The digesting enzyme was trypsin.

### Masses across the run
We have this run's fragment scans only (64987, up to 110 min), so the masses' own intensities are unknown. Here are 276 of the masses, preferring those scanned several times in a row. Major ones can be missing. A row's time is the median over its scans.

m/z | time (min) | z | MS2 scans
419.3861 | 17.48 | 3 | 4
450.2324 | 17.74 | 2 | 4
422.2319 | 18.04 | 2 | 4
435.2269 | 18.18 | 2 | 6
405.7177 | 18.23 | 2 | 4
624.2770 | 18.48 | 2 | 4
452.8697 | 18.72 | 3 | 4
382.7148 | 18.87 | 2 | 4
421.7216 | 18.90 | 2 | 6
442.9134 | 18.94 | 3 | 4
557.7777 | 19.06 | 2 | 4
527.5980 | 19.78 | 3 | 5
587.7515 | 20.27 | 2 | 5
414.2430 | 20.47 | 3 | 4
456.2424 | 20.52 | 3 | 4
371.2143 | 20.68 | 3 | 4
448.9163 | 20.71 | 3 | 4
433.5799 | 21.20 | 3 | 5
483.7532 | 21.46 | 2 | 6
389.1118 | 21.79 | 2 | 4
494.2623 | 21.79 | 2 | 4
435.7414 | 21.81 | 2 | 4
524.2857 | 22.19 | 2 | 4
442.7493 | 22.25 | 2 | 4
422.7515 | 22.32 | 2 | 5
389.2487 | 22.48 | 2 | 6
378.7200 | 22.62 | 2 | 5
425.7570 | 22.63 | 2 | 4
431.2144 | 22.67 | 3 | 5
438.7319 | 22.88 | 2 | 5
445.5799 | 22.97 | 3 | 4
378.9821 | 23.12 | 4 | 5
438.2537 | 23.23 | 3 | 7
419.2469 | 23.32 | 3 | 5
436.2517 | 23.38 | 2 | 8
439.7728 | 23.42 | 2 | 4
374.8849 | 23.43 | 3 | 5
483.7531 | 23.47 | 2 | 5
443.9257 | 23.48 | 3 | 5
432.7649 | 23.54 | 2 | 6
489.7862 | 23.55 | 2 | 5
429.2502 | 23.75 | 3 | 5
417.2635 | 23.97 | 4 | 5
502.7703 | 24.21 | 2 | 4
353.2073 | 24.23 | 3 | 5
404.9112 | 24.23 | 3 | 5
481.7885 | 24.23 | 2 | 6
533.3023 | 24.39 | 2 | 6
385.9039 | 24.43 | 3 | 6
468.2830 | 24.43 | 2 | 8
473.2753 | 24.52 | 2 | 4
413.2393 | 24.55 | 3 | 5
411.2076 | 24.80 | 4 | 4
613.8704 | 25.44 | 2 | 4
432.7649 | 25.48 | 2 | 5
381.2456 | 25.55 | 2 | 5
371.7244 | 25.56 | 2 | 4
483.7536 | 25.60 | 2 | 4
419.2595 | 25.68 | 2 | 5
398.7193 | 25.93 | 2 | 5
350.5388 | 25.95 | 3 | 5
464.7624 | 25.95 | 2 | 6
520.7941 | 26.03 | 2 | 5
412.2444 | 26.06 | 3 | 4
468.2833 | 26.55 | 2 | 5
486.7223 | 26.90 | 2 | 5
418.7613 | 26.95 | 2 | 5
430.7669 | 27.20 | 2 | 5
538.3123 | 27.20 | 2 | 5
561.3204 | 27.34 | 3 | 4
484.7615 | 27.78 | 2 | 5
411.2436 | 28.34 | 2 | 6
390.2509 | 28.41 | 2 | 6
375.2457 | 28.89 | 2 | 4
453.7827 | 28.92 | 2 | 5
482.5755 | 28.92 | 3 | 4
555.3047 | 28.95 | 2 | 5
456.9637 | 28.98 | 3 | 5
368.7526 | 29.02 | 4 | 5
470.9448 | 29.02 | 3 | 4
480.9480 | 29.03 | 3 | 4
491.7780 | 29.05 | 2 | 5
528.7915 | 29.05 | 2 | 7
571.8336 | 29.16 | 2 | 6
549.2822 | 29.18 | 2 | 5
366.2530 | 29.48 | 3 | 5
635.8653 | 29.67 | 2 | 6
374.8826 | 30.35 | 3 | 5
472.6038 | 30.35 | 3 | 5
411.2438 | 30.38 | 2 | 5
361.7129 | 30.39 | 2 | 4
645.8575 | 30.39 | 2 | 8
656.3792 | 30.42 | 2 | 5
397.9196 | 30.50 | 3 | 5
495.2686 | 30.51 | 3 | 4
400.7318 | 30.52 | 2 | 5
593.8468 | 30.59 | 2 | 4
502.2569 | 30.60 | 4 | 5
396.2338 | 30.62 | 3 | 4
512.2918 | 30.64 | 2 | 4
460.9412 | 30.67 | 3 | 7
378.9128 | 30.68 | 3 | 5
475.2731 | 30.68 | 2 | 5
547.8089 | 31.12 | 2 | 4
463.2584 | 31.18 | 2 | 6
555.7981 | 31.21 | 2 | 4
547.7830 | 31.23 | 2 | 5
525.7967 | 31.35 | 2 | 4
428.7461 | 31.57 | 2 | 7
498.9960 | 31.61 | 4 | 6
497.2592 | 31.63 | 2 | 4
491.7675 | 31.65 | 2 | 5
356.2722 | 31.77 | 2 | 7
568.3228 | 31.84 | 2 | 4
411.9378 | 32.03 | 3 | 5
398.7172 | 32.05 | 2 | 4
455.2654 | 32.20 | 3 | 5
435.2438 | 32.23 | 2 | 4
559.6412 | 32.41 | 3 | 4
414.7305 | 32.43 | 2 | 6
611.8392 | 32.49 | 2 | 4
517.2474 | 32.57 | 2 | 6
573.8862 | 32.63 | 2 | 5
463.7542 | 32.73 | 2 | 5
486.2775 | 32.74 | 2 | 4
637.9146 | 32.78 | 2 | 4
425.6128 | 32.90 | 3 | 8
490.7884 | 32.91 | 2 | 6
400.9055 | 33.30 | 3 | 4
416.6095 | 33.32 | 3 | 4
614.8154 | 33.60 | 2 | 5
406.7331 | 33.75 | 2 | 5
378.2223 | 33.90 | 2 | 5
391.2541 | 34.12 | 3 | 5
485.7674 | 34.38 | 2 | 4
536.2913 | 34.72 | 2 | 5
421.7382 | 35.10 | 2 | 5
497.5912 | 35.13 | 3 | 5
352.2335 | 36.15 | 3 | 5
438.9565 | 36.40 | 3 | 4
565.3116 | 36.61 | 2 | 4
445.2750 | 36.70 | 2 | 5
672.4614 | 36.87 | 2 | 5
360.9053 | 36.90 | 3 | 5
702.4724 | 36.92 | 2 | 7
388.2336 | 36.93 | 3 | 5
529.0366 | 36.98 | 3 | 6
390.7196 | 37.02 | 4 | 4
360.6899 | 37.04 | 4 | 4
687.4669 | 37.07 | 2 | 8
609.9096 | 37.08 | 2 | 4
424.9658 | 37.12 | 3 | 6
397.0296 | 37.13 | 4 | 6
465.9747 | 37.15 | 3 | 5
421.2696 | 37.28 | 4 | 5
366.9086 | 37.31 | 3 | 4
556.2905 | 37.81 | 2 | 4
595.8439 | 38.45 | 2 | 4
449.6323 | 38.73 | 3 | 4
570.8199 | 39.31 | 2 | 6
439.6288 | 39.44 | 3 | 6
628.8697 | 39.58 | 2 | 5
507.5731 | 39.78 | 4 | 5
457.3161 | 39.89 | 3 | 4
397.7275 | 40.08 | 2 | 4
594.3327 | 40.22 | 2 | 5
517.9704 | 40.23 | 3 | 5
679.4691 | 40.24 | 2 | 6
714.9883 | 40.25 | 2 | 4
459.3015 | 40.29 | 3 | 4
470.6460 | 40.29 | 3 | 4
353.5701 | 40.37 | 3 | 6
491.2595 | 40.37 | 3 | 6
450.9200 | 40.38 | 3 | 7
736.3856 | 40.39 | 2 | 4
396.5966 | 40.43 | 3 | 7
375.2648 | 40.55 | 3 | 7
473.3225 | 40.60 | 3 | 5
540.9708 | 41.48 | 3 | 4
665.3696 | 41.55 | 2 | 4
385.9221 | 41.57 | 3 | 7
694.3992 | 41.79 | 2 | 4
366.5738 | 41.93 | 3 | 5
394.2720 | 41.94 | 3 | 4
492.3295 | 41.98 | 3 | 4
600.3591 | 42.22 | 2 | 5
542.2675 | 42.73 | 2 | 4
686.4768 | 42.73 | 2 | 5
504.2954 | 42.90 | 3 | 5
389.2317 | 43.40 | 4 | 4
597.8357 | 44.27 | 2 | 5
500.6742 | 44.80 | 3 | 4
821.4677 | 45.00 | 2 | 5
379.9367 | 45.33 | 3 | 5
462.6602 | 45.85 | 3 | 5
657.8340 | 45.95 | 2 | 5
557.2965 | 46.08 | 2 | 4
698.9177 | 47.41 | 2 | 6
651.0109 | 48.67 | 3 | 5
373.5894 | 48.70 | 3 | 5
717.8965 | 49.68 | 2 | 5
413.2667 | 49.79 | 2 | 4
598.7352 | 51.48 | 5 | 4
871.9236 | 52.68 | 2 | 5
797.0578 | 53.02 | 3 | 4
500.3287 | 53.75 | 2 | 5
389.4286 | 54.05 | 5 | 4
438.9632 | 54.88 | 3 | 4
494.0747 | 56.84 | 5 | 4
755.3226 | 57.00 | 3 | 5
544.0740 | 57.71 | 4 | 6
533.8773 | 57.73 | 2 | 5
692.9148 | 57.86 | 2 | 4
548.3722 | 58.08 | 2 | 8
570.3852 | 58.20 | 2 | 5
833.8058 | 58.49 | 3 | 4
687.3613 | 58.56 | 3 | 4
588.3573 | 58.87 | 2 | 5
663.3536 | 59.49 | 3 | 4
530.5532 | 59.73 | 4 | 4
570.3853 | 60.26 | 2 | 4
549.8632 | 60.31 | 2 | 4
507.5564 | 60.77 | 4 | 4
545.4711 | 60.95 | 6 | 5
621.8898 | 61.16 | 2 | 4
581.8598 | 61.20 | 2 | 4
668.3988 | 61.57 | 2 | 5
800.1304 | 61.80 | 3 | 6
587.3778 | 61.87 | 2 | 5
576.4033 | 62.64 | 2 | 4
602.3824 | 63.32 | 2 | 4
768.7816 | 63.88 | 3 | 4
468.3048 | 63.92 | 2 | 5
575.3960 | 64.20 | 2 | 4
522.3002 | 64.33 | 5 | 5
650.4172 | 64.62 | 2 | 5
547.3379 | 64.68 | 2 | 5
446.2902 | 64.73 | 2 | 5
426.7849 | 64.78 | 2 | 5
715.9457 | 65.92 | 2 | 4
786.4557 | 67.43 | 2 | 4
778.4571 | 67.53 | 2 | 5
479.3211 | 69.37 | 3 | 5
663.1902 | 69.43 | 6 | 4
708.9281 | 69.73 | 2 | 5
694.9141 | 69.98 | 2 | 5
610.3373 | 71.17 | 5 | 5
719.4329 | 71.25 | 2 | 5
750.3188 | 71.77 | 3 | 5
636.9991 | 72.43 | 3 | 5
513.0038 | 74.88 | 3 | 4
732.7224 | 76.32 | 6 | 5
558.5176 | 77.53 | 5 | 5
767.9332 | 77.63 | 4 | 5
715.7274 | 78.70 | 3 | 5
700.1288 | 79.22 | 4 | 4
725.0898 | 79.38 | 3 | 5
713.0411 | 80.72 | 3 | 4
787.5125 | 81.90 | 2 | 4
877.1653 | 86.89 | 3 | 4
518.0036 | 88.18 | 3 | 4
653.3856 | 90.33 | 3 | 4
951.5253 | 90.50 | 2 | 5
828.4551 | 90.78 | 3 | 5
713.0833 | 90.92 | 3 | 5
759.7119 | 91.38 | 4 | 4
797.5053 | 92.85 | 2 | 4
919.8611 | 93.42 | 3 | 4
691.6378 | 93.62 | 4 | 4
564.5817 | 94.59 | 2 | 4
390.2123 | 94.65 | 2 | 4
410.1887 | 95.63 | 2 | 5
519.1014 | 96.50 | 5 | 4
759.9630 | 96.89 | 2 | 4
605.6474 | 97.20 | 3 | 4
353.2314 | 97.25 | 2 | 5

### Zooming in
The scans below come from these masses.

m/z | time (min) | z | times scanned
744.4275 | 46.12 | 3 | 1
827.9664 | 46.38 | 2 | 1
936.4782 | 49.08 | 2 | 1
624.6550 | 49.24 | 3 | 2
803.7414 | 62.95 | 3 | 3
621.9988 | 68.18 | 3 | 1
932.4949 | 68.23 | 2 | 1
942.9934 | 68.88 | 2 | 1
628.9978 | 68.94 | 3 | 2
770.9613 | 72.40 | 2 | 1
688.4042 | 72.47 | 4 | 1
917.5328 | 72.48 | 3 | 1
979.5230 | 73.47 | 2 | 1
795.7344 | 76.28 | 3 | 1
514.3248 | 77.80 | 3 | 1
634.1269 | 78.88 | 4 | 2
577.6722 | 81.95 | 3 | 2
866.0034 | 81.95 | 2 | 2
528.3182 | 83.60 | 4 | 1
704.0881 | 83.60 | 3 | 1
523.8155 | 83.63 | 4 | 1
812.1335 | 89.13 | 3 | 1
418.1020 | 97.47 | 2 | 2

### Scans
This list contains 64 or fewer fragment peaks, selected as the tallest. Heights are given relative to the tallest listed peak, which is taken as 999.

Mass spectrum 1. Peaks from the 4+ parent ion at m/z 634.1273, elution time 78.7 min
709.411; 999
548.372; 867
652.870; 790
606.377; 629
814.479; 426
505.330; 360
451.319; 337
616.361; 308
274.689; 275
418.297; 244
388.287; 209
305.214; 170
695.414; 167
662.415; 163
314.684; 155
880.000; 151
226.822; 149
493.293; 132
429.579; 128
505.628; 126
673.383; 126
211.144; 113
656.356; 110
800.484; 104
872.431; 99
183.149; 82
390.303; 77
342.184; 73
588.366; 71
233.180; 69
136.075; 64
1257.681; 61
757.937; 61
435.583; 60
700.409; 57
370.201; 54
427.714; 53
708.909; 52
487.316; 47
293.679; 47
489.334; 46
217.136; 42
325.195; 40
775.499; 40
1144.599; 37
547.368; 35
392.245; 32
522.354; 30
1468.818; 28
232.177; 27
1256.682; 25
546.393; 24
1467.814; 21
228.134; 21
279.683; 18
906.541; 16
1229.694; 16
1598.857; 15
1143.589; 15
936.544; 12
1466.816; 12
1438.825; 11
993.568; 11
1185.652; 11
Fragment ions: 451.319 [y(1)] | 548.372 [y(2)] | 274.689 [y(2)++] | 662.415 [y(3)] | 775.499 [y(4)] | 906.541 [y(5)] | 392.245 [b(1)] | 493.293 [b(2)] | 656.356 [b(3)] | 872.431 [b(5)] | 652.870 [b(6)++] | 709.411 [b(7)++] | 757.937 [b(8)++] | 814.479 [b(9)++] | 880.000 [b(10)++] | 936.544 [b(11)++] | 993.568 [b(12)++] | 700.409 [b(7)-H2O++] | 183.149 [int(LP-CO)] | 211.144 [int(LP)] | 228.134 [int(IN)] | 342.184 [int(PLM)] | 546.393 [int(K(tmtpro)L)] | 136.075 [immonium Y] | 305.214 [intact tag]
Peptide: (tmtpro)-STYTDK(tmtpro)LPLMINPK(tmtpro), probability 99%

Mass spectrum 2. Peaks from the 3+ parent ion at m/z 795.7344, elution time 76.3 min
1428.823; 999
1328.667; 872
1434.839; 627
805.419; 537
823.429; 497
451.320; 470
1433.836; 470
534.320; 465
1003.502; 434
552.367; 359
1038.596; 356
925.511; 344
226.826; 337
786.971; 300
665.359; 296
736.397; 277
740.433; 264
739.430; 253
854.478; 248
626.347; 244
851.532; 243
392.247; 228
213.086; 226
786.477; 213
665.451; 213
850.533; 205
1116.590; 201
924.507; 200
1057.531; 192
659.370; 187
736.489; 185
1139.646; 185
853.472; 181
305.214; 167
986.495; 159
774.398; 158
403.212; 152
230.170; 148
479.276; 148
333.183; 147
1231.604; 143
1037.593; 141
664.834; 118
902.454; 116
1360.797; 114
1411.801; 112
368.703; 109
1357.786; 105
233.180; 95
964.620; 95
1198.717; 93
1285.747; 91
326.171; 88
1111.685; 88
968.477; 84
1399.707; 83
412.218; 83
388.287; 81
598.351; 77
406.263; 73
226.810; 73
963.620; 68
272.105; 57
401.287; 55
Fragment ions: 401.287 [y(3)] | 659.370 [y(5)] | 774.398 [y(6)] | 902.454 [y(7)] | 1003.502 [y(8)] | 1116.590 [y(9)] | 1231.604 [y(10)] | 1328.667 [y(11)] | 664.834 [y(11)++] | 1399.707 [y(12)] | 406.263 [b(1)] | 534.320 [b(2)] | 665.359 [b(3)] | 736.397 [b(4)] | 823.429 [b(5)] | 986.495 [b(6)] | 1057.531 [b(7)] | 805.419 [b(5)-H2O] | 968.477 [b(6)-H2O] | 326.171 [int(PDI)] | 305.214 [intact tag]
Peptide: (tmtpro)-TQMASYAPDITQDEELLR, probability 99%
Probable second peptide in the scan: (tmtpro)-SSFINALTK(tmtpro) (2+, m/z 794.98): 451.320 [y(1)] | 479.276 [b(2)] | 552.367 [y(2)] | 626.347 [b(3)] | 665.451 [y(3)] | 736.489 [y(4)] | 739.430 [b(4)] | 850.533 [y(5)] | 853.472 [b(5)] | 924.507 [b(6)] | 963.620 [y(6)] | 1037.593 [b(7)]

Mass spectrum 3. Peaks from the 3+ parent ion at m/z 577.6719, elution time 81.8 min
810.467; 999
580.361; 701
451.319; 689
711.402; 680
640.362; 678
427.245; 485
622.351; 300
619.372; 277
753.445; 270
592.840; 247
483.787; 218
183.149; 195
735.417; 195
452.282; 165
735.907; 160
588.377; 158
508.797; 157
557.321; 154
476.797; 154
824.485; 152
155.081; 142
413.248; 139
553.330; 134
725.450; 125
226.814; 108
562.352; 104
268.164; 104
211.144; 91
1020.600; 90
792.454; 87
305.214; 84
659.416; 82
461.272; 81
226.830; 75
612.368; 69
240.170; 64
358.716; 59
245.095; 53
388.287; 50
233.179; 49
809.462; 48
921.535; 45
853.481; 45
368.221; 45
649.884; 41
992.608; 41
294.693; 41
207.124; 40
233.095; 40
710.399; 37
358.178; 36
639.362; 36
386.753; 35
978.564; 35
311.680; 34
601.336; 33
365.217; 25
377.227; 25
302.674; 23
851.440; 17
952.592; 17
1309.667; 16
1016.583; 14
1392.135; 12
Fragment ions: 451.319 [y(1)] | 580.361 [y(2)] | 711.402 [y(3)] | 824.485 [y(4)] | 921.535 [y(5)] | 461.272 [y(5)++] | 978.564 [y(6)] | 427.245 [y(9)+++] | 452.282 [b(1)] | 553.330 [b(2)] | 640.362 [b(3)] | 753.445 [b(4)] | 810.467 [b(5)] | 1020.600 [b(7)] | 562.352 [y(2)-H2O] | 622.351 [b(3)-H2O] | 792.454 [b(5)-H2O] | 612.368 [a(3)] | 725.450 [a(4)] | 992.608 [a(7)] | 155.081 [int(GP)] | 183.149 [int(PL-CO)] | 211.144 [int(PL)] | 268.164 [int(IGP)] | 305.214 [intact tag]
Peptide: (tmtpro)-FTSIGPLMEK(tmtpro), probability 99%

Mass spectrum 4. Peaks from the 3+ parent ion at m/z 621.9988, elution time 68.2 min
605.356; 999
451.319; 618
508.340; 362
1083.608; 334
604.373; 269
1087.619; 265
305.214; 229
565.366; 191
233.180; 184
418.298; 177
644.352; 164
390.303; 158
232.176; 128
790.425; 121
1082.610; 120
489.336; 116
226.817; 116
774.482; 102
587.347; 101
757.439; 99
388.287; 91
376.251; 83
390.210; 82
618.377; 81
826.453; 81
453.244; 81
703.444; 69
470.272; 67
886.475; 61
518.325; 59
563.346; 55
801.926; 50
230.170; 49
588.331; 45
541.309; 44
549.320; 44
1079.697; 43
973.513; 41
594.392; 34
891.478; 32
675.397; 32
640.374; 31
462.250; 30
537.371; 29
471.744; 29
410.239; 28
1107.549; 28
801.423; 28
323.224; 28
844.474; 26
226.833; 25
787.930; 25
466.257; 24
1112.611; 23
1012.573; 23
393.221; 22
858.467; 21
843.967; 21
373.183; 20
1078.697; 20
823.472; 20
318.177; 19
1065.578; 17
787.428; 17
Fragment ions: 644.352 [y(6)] | 757.439 [y(7)] | 886.475 [y(8)] | 973.513 [y(9)] | 376.251 [b(1)] | 489.336 [b(2)] | 618.377 [b(3)] | 675.397 [b(4)] | 790.425 [b(5)] | 891.478 [b(6)] | 1107.549 [b(8)] | 801.423 [b(13)++] | 305.214 [intact tag] | 801.926 [b(13)++ isotope]
Peptide: (tmtpro)-ALEGDTSEIGRPAIM, probability 90%

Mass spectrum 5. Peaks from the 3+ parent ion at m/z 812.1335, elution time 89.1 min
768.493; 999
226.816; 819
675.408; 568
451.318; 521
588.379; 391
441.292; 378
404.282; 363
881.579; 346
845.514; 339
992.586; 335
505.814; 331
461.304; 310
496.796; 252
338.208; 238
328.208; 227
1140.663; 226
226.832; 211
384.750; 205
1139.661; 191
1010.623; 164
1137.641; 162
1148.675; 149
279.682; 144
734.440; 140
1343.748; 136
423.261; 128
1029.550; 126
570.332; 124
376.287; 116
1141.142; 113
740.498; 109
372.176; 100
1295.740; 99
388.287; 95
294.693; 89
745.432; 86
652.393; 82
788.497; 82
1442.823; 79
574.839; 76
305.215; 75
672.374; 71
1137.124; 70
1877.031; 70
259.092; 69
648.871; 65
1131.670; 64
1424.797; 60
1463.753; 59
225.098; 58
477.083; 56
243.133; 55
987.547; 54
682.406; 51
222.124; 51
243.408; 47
Fragment ions: 451.318 [y(1)] | 588.379 [y(2)] | 294.693 [y(2)++] | 675.408 [y(3)] | 338.208 [y(3)++] | 788.497 [y(4)] | 845.514 [y(5)] | 423.261 [y(5)++] | 992.586 [y(6)] | 496.796 [y(6)++] | 1148.675 [y(8)] | 574.839 [y(8)++] | 1295.740 [y(9)] | 1424.797 [y(10)] | 1877.031 [y(14)] | 987.547 [y(15)++] | 404.282 [b(1)] | 461.304 [b(2)] | 768.493 [b(5)] | 881.579 [b(6)] | 1010.623 [b(7)] | 1139.661 [b(8)] | 1343.748 [b(10)] | 1442.823 [b(11)] | 376.287 [a(1)] | 740.498 [a(5)] | 225.098 [int(SH)] | 243.133 [int(IE)] | 259.092 [int(EE)] | 372.176 [int(IEE)] | 305.215 [intact tag] | 1140.663 [b(8) isotope]
Peptide: (tmtpro)-VGPPIIEEFGVFGISHK(tmtpro), probability 99%

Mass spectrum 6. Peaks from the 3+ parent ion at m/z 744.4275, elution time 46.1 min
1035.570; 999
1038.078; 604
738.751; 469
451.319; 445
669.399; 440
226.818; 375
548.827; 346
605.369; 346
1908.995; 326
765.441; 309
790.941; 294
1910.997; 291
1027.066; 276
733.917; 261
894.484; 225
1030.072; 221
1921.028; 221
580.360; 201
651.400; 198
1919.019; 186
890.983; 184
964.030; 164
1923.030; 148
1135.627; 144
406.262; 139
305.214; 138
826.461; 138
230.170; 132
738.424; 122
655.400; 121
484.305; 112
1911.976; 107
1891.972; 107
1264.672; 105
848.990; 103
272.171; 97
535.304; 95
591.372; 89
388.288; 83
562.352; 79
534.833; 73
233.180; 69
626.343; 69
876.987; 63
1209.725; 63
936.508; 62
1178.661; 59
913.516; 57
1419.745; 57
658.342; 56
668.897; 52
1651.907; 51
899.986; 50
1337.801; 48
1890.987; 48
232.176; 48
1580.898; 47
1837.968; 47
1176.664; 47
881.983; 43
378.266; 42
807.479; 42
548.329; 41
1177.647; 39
Fragment ions: 451.319 [y(1)] | 580.360 [y(2)] | 651.400 [y(3)] | 765.441 [y(4)] | 894.484 [y(5)] | 1135.627 [y(7)] | 1264.672 [y(8)] | 848.990 [y(9)++] | 913.516 [y(10)++] | 406.262 [b(1)] | 535.304 [b(2)] | 484.305 [b(3)++] | 548.827 [b(4)++] | 1209.725 [b(5)] | 605.369 [b(5)++] | 1337.801 [b(6)] | 669.399 [b(6)++] | 733.917 [b(7)++] | 790.941 [b(8)++] | 1651.907 [b(9)] | 826.461 [b(9)++] | 890.983 [b(10)++] | 562.352 [y(2)-H2O] | 881.983 [b(10)-H2O++] | 378.266 [a(1)] | 738.424 [precursor-H2O+++] | 738.751 [precursor-NH3+++] | 305.214 [intact tag]
Peptide: (tmtpro)-TEK(tmtpro)ELQENAEK(tmtpro), probability 99%

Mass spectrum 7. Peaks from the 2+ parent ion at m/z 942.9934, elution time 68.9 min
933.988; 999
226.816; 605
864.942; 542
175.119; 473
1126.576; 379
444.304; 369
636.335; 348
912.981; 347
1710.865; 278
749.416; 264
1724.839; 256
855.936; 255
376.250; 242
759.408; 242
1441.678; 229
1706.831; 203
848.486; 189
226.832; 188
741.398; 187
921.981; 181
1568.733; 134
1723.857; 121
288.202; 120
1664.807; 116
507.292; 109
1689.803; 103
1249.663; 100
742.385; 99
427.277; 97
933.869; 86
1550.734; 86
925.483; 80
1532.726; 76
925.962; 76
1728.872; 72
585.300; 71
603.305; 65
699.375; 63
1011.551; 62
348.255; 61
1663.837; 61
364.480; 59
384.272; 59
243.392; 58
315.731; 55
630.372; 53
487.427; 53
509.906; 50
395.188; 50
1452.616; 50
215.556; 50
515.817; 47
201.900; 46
Fragment ions: 175.119 [y(1)] | 444.304 [y(3)] | 630.372 [y(5)] | 759.408 [y(6)] | 1249.663 [y(10)] | 376.250 [b(1)] | 507.292 [b(2)] | 636.335 [b(3)] | 749.416 [b(4)] | 848.486 [b(5)] | 1011.551 [b(6)] | 1126.576 [b(7)] | 1441.678 [b(10)] | 1710.865 [b(12)] | 855.936 [b(12)++] | 427.277 [y(3)-NH3] | 741.398 [y(6)-H2O] | 742.385 [y(6)-NH3] | 348.255 [a(1)] | 933.988 [precursor-H2O++]
Peptide: (tmtpro)-AMEIVYDEADLRR, probability 99%

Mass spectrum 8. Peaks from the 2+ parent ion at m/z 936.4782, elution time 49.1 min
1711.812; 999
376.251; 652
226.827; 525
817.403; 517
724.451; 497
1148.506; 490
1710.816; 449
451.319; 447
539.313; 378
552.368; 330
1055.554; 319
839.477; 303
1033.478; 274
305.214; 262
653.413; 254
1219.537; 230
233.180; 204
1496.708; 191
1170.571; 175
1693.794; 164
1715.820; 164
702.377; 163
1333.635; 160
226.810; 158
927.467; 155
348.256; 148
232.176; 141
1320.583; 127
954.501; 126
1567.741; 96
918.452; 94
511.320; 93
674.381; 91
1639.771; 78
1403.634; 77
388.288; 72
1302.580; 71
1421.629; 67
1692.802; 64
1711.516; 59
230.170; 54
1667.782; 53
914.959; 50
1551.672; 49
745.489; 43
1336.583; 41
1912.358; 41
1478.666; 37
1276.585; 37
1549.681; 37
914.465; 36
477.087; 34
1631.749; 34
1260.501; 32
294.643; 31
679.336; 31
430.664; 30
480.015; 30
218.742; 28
Fragment ions: 451.319 [y(1)] | 552.368 [y(2)] | 653.413 [y(3)] | 724.451 [y(4)] | 839.477 [y(5)] | 954.501 [y(6)] | 1055.554 [y(7)] | 1170.571 [y(8)] | 1333.635 [y(9)] | 1496.708 [y(10)] | 376.251 [b(1)] | 539.313 [b(2)] | 702.377 [b(3)] | 817.403 [b(4)] | 918.452 [b(5)] | 1033.478 [b(6)] | 1148.506 [b(7)] | 1219.537 [b(8)] | 1320.583 [b(9)] | 1421.629 [b(10)] | 1302.580 [b(9)-H2O] | 1403.634 [b(10)-H2O] | 348.256 [a(1)] | 511.320 [a(2)] | 674.381 [a(3)] | 927.467 [precursor-H2O++] | 305.214 [intact tag]
Peptide: (tmtpro)-AYYDTDDATTK(tmtpro), probability 99%

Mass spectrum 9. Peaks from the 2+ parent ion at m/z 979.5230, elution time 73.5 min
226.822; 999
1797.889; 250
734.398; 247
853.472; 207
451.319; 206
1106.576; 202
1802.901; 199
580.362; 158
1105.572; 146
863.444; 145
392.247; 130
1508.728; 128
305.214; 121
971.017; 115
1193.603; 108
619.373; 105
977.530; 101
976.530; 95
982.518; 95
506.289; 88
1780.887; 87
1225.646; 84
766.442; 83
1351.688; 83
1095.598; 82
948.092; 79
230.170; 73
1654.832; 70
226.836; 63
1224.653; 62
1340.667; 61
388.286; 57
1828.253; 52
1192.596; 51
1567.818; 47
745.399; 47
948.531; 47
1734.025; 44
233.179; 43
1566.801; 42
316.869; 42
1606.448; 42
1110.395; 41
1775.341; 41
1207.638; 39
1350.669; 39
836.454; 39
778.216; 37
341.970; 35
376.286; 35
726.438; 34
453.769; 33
Fragment ions: 451.319 [y(1)] | 580.362 [y(2)] | 766.442 [y(3)] | 853.472 [y(4)] | 982.518 [y(5)] | 1095.598 [y(6)] | 1224.653 [y(7)] | 1566.801 [y(10)] | 392.247 [b(1)] | 506.289 [b(2)] | 619.373 [b(3)] | 734.398 [b(4)] | 863.444 [b(5)] | 976.530 [b(6)] | 1105.572 [b(7)] | 1192.596 [b(8)] | 836.454 [y(4)-NH3] | 948.531 [a(6)] | 971.017 [precursor-NH3++] | 305.214 [intact tag] | 977.530 [b(6) isotope] | 1106.576 [b(7) isotope] | 1225.646 [y(7) isotope] | 1567.818 [y(10) isotope]
Peptide: (tmtpro)-SNLDELESWEK(tmtpro), probability 99%

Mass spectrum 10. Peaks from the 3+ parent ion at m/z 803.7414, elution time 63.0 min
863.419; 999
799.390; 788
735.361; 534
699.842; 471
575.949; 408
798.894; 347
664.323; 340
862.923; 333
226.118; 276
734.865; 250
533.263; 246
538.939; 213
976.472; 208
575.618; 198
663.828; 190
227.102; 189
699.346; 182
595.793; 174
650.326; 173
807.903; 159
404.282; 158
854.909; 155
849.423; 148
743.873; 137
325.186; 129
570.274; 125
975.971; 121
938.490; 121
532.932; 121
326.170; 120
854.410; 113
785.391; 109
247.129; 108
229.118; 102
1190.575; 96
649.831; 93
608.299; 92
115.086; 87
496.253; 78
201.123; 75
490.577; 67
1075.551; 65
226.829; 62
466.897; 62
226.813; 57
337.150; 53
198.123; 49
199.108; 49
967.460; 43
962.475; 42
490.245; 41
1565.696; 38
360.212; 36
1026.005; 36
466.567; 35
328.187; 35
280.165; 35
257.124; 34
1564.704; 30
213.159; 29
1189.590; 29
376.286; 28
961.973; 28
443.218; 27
Fragment ions: 247.129 [y(2)] | 360.212 [y(3)] | 404.282 [b(1)] | 938.490 [b(6)] | 1075.551 [b(7)] | 1190.575 [b(8)] | 595.793 [b(8)++] | 664.323 [b(9)++] | 699.842 [b(10)++] | 735.361 [b(11)++] | 799.390 [b(12)++] | 863.419 [b(13)++] | 975.971 [b(15)++] | 229.118 [y(2)-H2O] | 854.410 [b(13)-H2O++] | 854.909 [b(13)-NH3++] | 967.460 [b(15)-NH3++] | 376.286 [a(1)] | 198.123 [int(QP-CO)] | 213.159 [int(VL)] | 226.118 [int(QP)] | 257.124 [int(QQ)] | 325.186 [int(PQV)] | 328.187 [int(VLD)] | 976.472 [b(15)++ isotope]
Peptide: (tmtpro)-VYAGNEHN(deam)HAAQQPQVLDI, probability 98%

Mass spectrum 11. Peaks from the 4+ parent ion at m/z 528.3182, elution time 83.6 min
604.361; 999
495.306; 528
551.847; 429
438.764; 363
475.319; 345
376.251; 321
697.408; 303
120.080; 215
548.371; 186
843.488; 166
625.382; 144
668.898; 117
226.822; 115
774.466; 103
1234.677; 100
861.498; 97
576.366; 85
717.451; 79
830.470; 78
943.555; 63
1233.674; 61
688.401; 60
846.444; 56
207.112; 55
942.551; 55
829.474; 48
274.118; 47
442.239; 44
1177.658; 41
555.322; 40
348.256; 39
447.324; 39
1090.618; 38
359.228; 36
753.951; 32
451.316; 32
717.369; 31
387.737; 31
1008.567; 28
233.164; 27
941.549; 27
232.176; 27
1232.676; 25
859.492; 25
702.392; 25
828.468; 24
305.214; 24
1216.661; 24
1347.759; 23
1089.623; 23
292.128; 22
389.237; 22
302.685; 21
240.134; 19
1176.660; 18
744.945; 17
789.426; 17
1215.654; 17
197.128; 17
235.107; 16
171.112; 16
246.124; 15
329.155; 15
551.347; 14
Fragment ions: 451.316 [y(1)] | 548.371 [y(2)] | 438.764 [y(5)++] | 495.306 [y(6)++] | 551.847 [y(7)++] | 625.382 [y(8)++] | 668.898 [y(9)++] | 697.408 [y(10)++] | 753.951 [y(11)++] | 376.251 [b(1)] | 475.319 [b(2)] | 604.361 [b(3)] | 717.451 [b(4)] | 774.466 [b(5)] | 861.498 [b(6)] | 1008.567 [b(7)] | 830.470 [b(13)++] | 859.492 [y(5)-NH3] | 688.401 [y(10)-H2O++] | 744.945 [y(11)-H2O++] | 843.488 [b(6)-H2O] | 348.256 [a(1)] | 447.324 [a(2)] | 576.366 [a(3)] | 171.112 [int(IG)] | 207.112 [int(SF-CO)] | 235.107 [int(SF)] | 274.118 [int(GSF-H2O)] | 292.128 [int(GSF)] | 329.155 [int(GRD)] | 442.239 [int(LGRD)] | 120.080 [immonium F] | 305.214 [intact tag]
Peptide: (tmtpro)-AVEIGSFLLGRDPK(tmtpro), probability 99%

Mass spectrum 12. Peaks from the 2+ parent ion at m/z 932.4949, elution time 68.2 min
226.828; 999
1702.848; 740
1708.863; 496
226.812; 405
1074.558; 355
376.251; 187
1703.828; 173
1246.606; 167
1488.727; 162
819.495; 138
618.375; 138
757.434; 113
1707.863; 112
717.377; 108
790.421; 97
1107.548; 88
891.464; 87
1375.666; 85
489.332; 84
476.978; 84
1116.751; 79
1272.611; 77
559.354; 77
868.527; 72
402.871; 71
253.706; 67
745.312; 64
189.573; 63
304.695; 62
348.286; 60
Same neutral mass as scan 4, in a different charge state and at about the same time. Shared peaks include that scan's b(1), b(2), b(3), b(5), b(6), b(8) and y(7).
Fragment ions: 757.434 [y(7)] | 1074.558 [y(10)] | 1246.606 [y(12)] | 1488.727 [y(14)] | 376.251 [b(1)] | 489.332 [b(2)] | 618.375 [b(3)] | 790.421 [b(5)] | 891.464 [b(6)] | 1107.548 [b(8)] | 717.377 [b(11)++]
Peptide: (tmtpro)-ALEGDTSEIGRPAIM, probability 99%

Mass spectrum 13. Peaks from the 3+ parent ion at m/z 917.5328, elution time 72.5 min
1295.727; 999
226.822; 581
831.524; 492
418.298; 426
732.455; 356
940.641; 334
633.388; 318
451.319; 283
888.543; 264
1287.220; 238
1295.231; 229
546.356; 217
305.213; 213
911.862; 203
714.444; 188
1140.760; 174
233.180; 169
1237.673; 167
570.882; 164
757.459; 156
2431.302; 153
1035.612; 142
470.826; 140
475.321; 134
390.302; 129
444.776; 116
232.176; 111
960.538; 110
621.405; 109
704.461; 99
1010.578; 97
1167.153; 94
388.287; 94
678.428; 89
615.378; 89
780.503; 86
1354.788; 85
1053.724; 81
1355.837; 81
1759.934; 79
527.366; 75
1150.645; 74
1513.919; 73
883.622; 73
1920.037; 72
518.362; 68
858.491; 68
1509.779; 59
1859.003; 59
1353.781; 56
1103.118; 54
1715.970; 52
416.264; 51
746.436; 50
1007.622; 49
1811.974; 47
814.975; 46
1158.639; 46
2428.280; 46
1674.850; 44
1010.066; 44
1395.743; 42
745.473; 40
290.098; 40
Fragment ions: 451.319 [y(1)] | 883.622 [y(2)] | 940.641 [y(3)] | 470.826 [y(3)++] | 1053.724 [y(4)] | 527.366 [y(4)++] | 1140.760 [y(5)] | 570.882 [y(5)++] | 621.405 [y(6)++] | 1355.837 [y(7)] | 678.428 [y(7)++] | 1513.919 [y(9)] | 757.459 [y(9)++] | 814.975 [y(10)++] | 1715.970 [y(11)] | 858.491 [y(11)++] | 960.538 [y(13)++] | 1010.066 [y(14)++] | 1103.118 [y(16)++] | 1167.153 [y(18)++] | 418.298 [b(1)] | 475.321 [b(2)] | 546.356 [b(3)] | 633.388 [b(4)] | 732.455 [b(5)] | 831.524 [b(6)] | 888.543 [b(7)] | 1035.612 [b(8)] | 1237.673 [b(10)] | 1395.743 [b(12)] | 1509.779 [b(13)] | 1150.645 [b(18)++] | 1158.639 [y(18)-NH3++] | 615.378 [b(4)-H2O] | 714.444 [b(5)-H2O] | 390.302 [a(1)] | 518.362 [a(3)] | 704.461 [a(5)] | 1007.622 [a(8)] | 911.862 [precursor-NH3+++] | 290.098 [int(SDS)] | 305.213 [intact tag]
Peptide: (tmtpro)-LGASVVGFSDSANTSLGK(tmtpro)K(tmtpro), probability 99%

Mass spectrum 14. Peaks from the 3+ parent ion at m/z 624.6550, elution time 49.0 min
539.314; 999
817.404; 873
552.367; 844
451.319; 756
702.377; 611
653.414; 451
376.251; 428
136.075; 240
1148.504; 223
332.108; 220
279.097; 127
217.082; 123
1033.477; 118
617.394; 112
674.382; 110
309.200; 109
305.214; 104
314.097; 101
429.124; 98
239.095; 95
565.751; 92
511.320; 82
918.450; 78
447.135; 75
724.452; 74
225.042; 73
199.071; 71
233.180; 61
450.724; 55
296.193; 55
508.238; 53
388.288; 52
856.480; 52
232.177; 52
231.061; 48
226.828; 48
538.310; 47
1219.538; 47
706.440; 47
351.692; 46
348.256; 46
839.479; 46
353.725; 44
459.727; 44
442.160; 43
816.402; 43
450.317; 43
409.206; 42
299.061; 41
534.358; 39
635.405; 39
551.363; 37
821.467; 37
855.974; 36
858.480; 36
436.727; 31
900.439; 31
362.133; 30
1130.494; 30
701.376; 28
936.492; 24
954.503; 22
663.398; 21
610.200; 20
The same neutral mass as scan 8, at another charge and at about the same time. Recurring here: that scan's b(7), b(8), y(1), y(2), y(3), y(4), y(5) and y(6).
Fragment ions: 451.319 [y(1)] | 552.367 [y(2)] | 653.414 [y(3)] | 724.452 [y(4)] | 839.479 [y(5)] | 954.503 [y(6)] | 376.251 [b(1)] | 539.314 [b(2)] | 702.377 [b(3)] | 817.404 [b(4)] | 918.450 [b(5)] | 1033.477 [b(6)] | 1148.504 [b(7)] | 1219.538 [b(8)] | 534.358 [y(2)-H2O] | 635.405 [y(3)-H2O] | 706.440 [y(4)-H2O] | 353.725 [y(4)-H2O++] | 821.467 [y(5)-H2O] | 936.492 [y(6)-H2O] | 900.439 [b(5)-H2O] | 1130.494 [b(7)-H2O] | 348.256 [a(1)] | 511.320 [a(2)] | 674.382 [a(3)] | 199.071 [int(DT-H2O)] | 217.082 [int(DT)] | 231.061 [int(DD)] | 279.097 [int(YD)] | 314.097 [int(DTD-H2O)] | 332.108 [int(DTD)] | 442.160 [int(YYD)] | 447.135 [int(DTDD)] | 136.075 [immonium Y] | 305.214 [intact tag]
Peptide: (tmtpro)-AYYDTDDATTK(tmtpro), probability 99%

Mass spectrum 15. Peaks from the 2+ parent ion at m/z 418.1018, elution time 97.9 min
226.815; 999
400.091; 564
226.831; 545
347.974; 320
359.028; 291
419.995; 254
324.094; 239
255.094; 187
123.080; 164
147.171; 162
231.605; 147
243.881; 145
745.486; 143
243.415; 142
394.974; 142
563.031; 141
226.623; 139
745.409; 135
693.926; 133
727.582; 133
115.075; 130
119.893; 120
Fragment ions: -
Peptide: no reliable match

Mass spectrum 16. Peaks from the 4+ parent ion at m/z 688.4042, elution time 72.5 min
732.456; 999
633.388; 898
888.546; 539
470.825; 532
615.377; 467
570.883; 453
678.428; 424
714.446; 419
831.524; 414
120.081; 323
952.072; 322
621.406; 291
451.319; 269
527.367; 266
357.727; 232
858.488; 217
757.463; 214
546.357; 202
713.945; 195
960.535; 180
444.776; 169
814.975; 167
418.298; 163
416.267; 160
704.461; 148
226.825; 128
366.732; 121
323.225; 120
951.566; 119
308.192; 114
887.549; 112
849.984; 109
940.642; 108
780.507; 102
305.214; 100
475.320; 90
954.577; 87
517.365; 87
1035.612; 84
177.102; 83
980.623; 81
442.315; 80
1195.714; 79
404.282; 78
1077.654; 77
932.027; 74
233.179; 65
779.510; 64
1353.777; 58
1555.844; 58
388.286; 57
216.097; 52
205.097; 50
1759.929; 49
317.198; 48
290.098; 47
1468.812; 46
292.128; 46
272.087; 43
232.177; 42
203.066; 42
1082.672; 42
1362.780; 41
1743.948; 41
Same neutral mass as scan 13, in a different charge state and at about the same time. Shared peaks include scan 13's y(4)++, y(5)++, y(6)++, y(7)++, y(9)++, y(10)++, y(11)++ and y(13)++.
Fragment ions: 451.319 [y(1)] | 442.315 [y(2)++] | 940.642 [y(3)] | 470.825 [y(3)++] | 527.367 [y(4)++] | 570.883 [y(5)++] | 621.406 [y(6)++] | 678.428 [y(7)++] | 713.945 [y(8)++] | 757.463 [y(9)++] | 814.975 [y(10)++] | 858.488 [y(11)++] | 932.027 [y(12)++] | 960.535 [y(13)++] | 418.298 [b(1)] | 475.320 [b(2)] | 546.357 [b(3)] | 633.388 [b(4)] | 732.456 [b(5)] | 831.524 [b(6)] | 888.546 [b(7)] | 1035.612 [b(8)] | 849.984 [y(11)-NH3++] | 615.377 [b(4)-H2O] | 714.446 [b(5)-H2O] | 704.461 [a(5)] | 177.102 [int(GF-CO)] | 203.066 [int(SD)] | 205.097 [int(GF)] | 216.097 [int(NT)] | 272.087 [int(SDS-H2O)] | 290.098 [int(SDS)] | 292.128 [int(GFS)] | 120.081 [immonium F] | 305.214 [intact tag]
Peptide: (tmtpro)-LGASVVGFSDSANTSLGK(tmtpro)K(tmtpro), probability 99%

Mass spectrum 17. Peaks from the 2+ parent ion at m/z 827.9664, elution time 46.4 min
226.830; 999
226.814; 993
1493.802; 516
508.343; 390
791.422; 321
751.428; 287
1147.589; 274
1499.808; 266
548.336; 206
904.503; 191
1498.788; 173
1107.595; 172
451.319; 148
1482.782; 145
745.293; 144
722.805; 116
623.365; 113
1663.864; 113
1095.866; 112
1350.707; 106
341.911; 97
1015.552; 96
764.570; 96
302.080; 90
Fragment ions: 451.319 [y(1)] | 508.343 [y(2)] | 623.365 [y(3)] | 751.428 [y(4)] | 1107.595 [y(7)] | 548.336 [b(3)] | 791.422 [b(5)] | 904.503 [b(6)] | 1147.589 [b(8)]
Peptide: (tmtpro)-GSVENIQDGK(tmtpro), probability 99%

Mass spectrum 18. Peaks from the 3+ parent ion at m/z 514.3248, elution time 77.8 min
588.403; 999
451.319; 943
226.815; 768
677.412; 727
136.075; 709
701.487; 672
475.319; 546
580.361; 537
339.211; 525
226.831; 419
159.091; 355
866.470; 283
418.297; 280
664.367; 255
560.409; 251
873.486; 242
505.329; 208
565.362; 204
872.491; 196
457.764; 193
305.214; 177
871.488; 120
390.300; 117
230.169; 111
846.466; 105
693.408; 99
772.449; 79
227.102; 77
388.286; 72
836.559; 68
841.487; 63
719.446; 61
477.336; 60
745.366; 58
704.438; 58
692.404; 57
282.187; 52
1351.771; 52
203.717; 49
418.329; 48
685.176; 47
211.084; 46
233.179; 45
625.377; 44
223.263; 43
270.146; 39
Fragment ions: 451.319 [y(1)] | 580.361 [y(2)] | 677.412 [y(3)] | 339.211 [y(3)++] | 418.297 [b(1)] | 475.319 [b(2)] | 588.403 [b(3)] | 701.487 [b(4)] | 390.300 [a(1)] | 560.409 [a(3)] | 227.102 [int(PE)] | 136.075 [immonium Y] | 305.214 [intact tag]
Peptide: (tmtpro)-LGILYPEK(tmtpro), probability 99%

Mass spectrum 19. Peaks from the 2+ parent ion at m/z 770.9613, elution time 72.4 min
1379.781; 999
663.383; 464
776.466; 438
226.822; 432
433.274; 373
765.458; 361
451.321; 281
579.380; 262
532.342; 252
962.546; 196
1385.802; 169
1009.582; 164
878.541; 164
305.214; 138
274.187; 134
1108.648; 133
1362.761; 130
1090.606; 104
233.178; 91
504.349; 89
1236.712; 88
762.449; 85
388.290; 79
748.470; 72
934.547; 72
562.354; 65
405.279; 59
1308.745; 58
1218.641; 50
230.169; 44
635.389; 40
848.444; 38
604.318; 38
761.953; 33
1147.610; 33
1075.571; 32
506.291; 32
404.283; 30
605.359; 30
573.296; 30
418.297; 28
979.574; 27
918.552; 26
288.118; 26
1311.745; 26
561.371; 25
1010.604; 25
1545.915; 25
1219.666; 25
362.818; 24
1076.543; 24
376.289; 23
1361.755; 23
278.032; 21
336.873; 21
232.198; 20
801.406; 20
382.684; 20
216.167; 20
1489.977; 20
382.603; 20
Fragment ions: 451.321 [y(1)] | 579.380 [y(2)] | 765.458 [y(3)] | 878.541 [y(4)] | 1009.582 [y(5)] | 1108.648 [y(6)] | 433.274 [b(1)] | 532.342 [b(2)] | 663.383 [b(3)] | 776.466 [b(4)] | 962.546 [b(5)] | 1090.606 [b(6)] | 561.371 [y(2)-H2O] | 562.354 [y(2)-NH3] | 405.279 [a(1)] | 504.349 [a(2)] | 635.389 [a(3)] | 748.470 [a(4)] | 934.547 [a(5)] | 761.953 [precursor-H2O++] | 762.449 [precursor-NH3++] | 305.214 [intact tag]
Peptide: (tmtpro)-QVMLWQK(tmtpro), probability 99%

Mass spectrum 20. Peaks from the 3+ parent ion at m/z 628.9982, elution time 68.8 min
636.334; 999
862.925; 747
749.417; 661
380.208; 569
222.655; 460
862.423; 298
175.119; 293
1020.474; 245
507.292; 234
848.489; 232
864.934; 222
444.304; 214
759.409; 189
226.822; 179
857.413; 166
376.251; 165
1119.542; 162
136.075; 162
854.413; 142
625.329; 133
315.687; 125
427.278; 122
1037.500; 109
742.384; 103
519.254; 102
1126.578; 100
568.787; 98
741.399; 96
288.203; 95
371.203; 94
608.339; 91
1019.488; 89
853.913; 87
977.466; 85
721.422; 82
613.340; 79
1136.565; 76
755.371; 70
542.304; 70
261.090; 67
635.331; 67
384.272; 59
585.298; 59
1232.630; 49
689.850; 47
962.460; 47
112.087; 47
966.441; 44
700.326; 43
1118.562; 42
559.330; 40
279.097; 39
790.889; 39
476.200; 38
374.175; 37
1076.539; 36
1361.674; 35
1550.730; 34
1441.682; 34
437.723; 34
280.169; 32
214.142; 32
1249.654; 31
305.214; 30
Same neutral mass as scan 7, in a different charge state and at about the same time. Recurring here: scan 7's b(4), b(5), b(7), b(10), y(1), y(3), y(6) and y(10).
Fragment ions: 175.119 [y(1)] | 444.304 [y(3)] | 222.655 [y(3)++] | 559.330 [y(4)] | 280.169 [y(4)++] | 315.687 [y(5)++] | 759.409 [y(6)] | 380.208 [y(6)++] | 437.723 [y(7)++] | 1037.500 [y(8)] | 519.254 [y(8)++] | 1136.565 [y(9)] | 568.787 [y(9)++] | 1249.654 [y(10)] | 625.329 [y(10)++] | 689.850 [y(11)++] | 755.371 [y(12)++] | 376.251 [b(1)] | 507.292 [b(2)] | 636.334 [b(3)] | 749.417 [b(4)] | 848.489 [b(5)] | 1126.578 [b(7)] | 1441.682 [b(10)] | 427.278 [y(3)-NH3] | 214.142 [y(3)-NH3++] | 542.304 [y(4)-NH3] | 613.340 [y(5)-NH3] | 741.399 [y(6)-H2O] | 742.384 [y(6)-NH3] | 371.203 [y(6)-H2O++] | 857.413 [y(7)-NH3] | 1019.488 [y(8)-H2O] | 1020.474 [y(8)-NH3] | 1118.562 [y(9)-H2O] | 1119.542 [y(9)-NH3] | 1232.630 [y(10)-NH3] | 1361.674 [y(11)-NH3] | 608.339 [a(3)] | 721.422 [a(4)] | 261.090 [int(ME)] | 279.097 [int(YD)] | 374.175 [int(MEI)] | 112.087 [immonium R-NH3] | 136.075 [immonium Y] | 305.214 [intact tag]
Peptide: (tmtpro)-AMEIVYDEADLRR, probability 99%

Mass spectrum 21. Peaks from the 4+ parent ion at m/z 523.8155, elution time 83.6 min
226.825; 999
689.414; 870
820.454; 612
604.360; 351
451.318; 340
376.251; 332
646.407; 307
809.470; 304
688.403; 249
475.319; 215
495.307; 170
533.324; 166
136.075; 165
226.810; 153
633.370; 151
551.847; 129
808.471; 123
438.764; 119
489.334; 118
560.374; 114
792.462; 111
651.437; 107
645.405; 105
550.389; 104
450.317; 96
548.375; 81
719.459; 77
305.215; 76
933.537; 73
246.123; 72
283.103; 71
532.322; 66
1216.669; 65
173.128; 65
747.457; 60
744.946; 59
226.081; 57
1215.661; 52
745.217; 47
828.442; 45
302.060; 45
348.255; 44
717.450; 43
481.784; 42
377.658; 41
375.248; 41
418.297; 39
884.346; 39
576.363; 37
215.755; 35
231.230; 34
Compared with scan 11, the neutral mass is about 18.01 Da lighter. Recurring here: scan 11's b(2), b(3), b(4), y(1), y(2), y(5)++, y(6)++ and y(7)++. Shifted by that mass, divided by the ion's charge: that scan's y(10)++ to 688.403, y(11)++ to 744.946.
Fragment ions: 451.318 [y(1)] | 548.375 [y(2)] | 438.764 [y(5)++] | 495.307 [y(6)++] | 551.847 [y(7)++] | 688.403 [y(10)++] | 744.946 [y(11)++] | 809.470 [y(12)++] | 376.251 [b(1)] | 475.319 [b(2)] | 604.360 [b(3)] | 717.450 [b(4)] | 348.255 [a(1)] | 576.363 [a(3)] | 305.215 [intact tag]
Peptide: (tmtpro)-AVEIGS(-h2o)FLLGRDPK(tmtpro), probability 85% or something else, probability 15%

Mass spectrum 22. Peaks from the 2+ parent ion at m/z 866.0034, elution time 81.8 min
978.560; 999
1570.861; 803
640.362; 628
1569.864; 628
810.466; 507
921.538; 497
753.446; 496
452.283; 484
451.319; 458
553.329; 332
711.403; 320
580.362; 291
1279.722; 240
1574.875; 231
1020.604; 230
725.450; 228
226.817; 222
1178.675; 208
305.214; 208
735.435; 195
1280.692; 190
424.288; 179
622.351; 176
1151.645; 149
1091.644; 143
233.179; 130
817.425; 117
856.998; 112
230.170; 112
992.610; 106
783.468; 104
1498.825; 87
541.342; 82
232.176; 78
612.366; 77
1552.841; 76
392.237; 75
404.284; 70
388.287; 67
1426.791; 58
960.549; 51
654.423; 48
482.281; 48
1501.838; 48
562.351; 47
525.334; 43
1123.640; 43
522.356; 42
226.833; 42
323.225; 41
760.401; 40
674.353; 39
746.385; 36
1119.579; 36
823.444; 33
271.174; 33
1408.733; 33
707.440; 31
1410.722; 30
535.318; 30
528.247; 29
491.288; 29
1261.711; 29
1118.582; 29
The same neutral mass as scan 3, at another charge and at about the same time. Shared peaks include scan 3's b(4), b(5), b(7), y(1), y(2), y(3), y(5) and y(6).
Fragment ions: 451.319 [y(1)] | 580.362 [y(2)] | 711.403 [y(3)] | 921.538 [y(5)] | 978.560 [y(6)] | 1091.644 [y(7)] | 1178.675 [y(8)] | 1279.722 [y(9)] | 452.283 [b(1)] | 553.329 [b(2)] | 640.362 [b(3)] | 753.446 [b(4)] | 810.466 [b(5)] | 1020.604 [b(7)] | 1151.645 [b(8)] | 1280.692 [b(9)] | 562.351 [y(2)-H2O] | 960.549 [y(6)-H2O] | 1261.711 [y(9)-H2O] | 535.318 [b(2)-H2O] | 622.351 [b(3)-H2O] | 735.435 [b(4)-H2O] | 424.288 [a(1)] | 525.334 [a(2)] | 612.366 [a(3)] | 725.450 [a(4)] | 992.610 [a(7)] | 856.998 [precursor-H2O++] | 305.214 [intact tag]
Peptide: (tmtpro)-FTSIGPLMEK(tmtpro), probability 99%

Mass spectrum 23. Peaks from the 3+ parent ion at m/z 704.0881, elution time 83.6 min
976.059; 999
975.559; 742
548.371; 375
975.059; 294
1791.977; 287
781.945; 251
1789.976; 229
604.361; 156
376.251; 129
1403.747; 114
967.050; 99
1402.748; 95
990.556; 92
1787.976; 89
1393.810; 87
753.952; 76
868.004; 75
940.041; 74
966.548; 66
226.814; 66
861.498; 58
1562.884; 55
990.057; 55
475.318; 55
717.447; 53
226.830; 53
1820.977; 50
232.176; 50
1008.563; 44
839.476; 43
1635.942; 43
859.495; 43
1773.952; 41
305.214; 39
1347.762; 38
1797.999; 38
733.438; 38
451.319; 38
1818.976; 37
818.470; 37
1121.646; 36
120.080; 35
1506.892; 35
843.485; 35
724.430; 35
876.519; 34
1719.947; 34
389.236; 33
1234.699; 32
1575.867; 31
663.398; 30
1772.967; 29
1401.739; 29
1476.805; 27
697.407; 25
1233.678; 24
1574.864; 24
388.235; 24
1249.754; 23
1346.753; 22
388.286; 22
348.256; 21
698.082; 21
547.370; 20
Same neutral mass as scan 11, at another charge and at about the same time. The peaks in common include scan 11's b(3), b(4), b(6), b(7), y(1), y(2), y(10)++ and y(11)++.
Fragment ions: 451.319 [y(1)] | 548.371 [y(2)] | 663.398 [y(3)] | 876.519 [y(5)] | 1249.754 [y(8)] | 1393.810 [y(10)] | 697.407 [y(10)++] | 1506.892 [y(11)] | 753.952 [y(11)++] | 1635.942 [y(12)] | 818.470 [y(12)++] | 868.004 [y(13)++] | 376.251 [b(1)] | 475.318 [b(2)] | 604.361 [b(3)] | 717.447 [b(4)] | 861.498 [b(6)] | 1008.563 [b(7)] | 1121.646 [b(8)] | 724.430 [b(11)++] | 1562.884 [b(12)] | 781.945 [b(12)++] | 859.495 [y(5)-NH3] | 843.485 [b(6)-H2O] | 990.556 [b(7)-H2O] | 348.256 [a(1)] | 698.082 [precursor-H2O+++] | 120.080 [immonium F] | 305.214 [intact tag]
Peptide: (tmtpro)-AVEIGSFLLGRDPK(tmtpro), probability 99%

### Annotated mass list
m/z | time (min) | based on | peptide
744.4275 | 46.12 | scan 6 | (tmtpro)-TEK(tmtpro)ELQENAEK(tmtpro)
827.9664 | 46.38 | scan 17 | (tmtpro)-GSVENIQDGK(tmtpro)
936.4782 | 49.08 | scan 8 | (tmtpro)-AYYDTDDATTK(tmtpro)
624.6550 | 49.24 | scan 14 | (tmtpro)-AYYDTDDATTK(tmtpro)
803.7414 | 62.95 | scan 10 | (tmtpro)-VYAGNEHN(deam)HAAQQPQVLDI
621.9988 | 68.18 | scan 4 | (tmtpro)-ALEGDTSEIGRPAIM
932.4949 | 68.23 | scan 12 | (tmtpro)-ALEGDTSEIGRPAIM
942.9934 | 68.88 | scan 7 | (tmtpro)-AMEIVYDEADLRR
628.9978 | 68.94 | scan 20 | (tmtpro)-AMEIVYDEADLRR
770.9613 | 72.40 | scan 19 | (tmtpro)-QVMLWQK(tmtpro)
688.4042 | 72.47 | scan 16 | (tmtpro)-LGASVVGFSDSANTSLGK(tmtpro)K(tmtpro)
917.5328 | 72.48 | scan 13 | (tmtpro)-LGASVVGFSDSANTSLGK(tmtpro)K(tmtpro)
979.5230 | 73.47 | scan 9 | (tmtpro)-SNLDELESWEK(tmtpro)
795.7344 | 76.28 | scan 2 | (tmtpro)-TQMASYAPDITQDEELLR
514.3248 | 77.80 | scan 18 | (tmtpro)-LGILYPEK(tmtpro)
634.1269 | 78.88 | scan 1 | (tmtpro)-STYTDK(tmtpro)LPLMINPK(tmtpro)
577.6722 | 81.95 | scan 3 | (tmtpro)-FTSIGPLMEK(tmtpro)
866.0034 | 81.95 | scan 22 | (tmtpro)-FTSIGPLMEK(tmtpro)
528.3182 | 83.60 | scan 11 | (tmtpro)-AVEIGSFLLGRDPK(tmtpro)
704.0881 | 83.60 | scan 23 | (tmtpro)-AVEIGSFLLGRDPK(tmtpro)
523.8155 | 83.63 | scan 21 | (tmtpro)-AVEIGS(-h2o)FLLGRDPK(tmtpro)
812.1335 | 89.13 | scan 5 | (tmtpro)-VGPPIIEEFGVFGISHK(tmtpro)
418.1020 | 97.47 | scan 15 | no label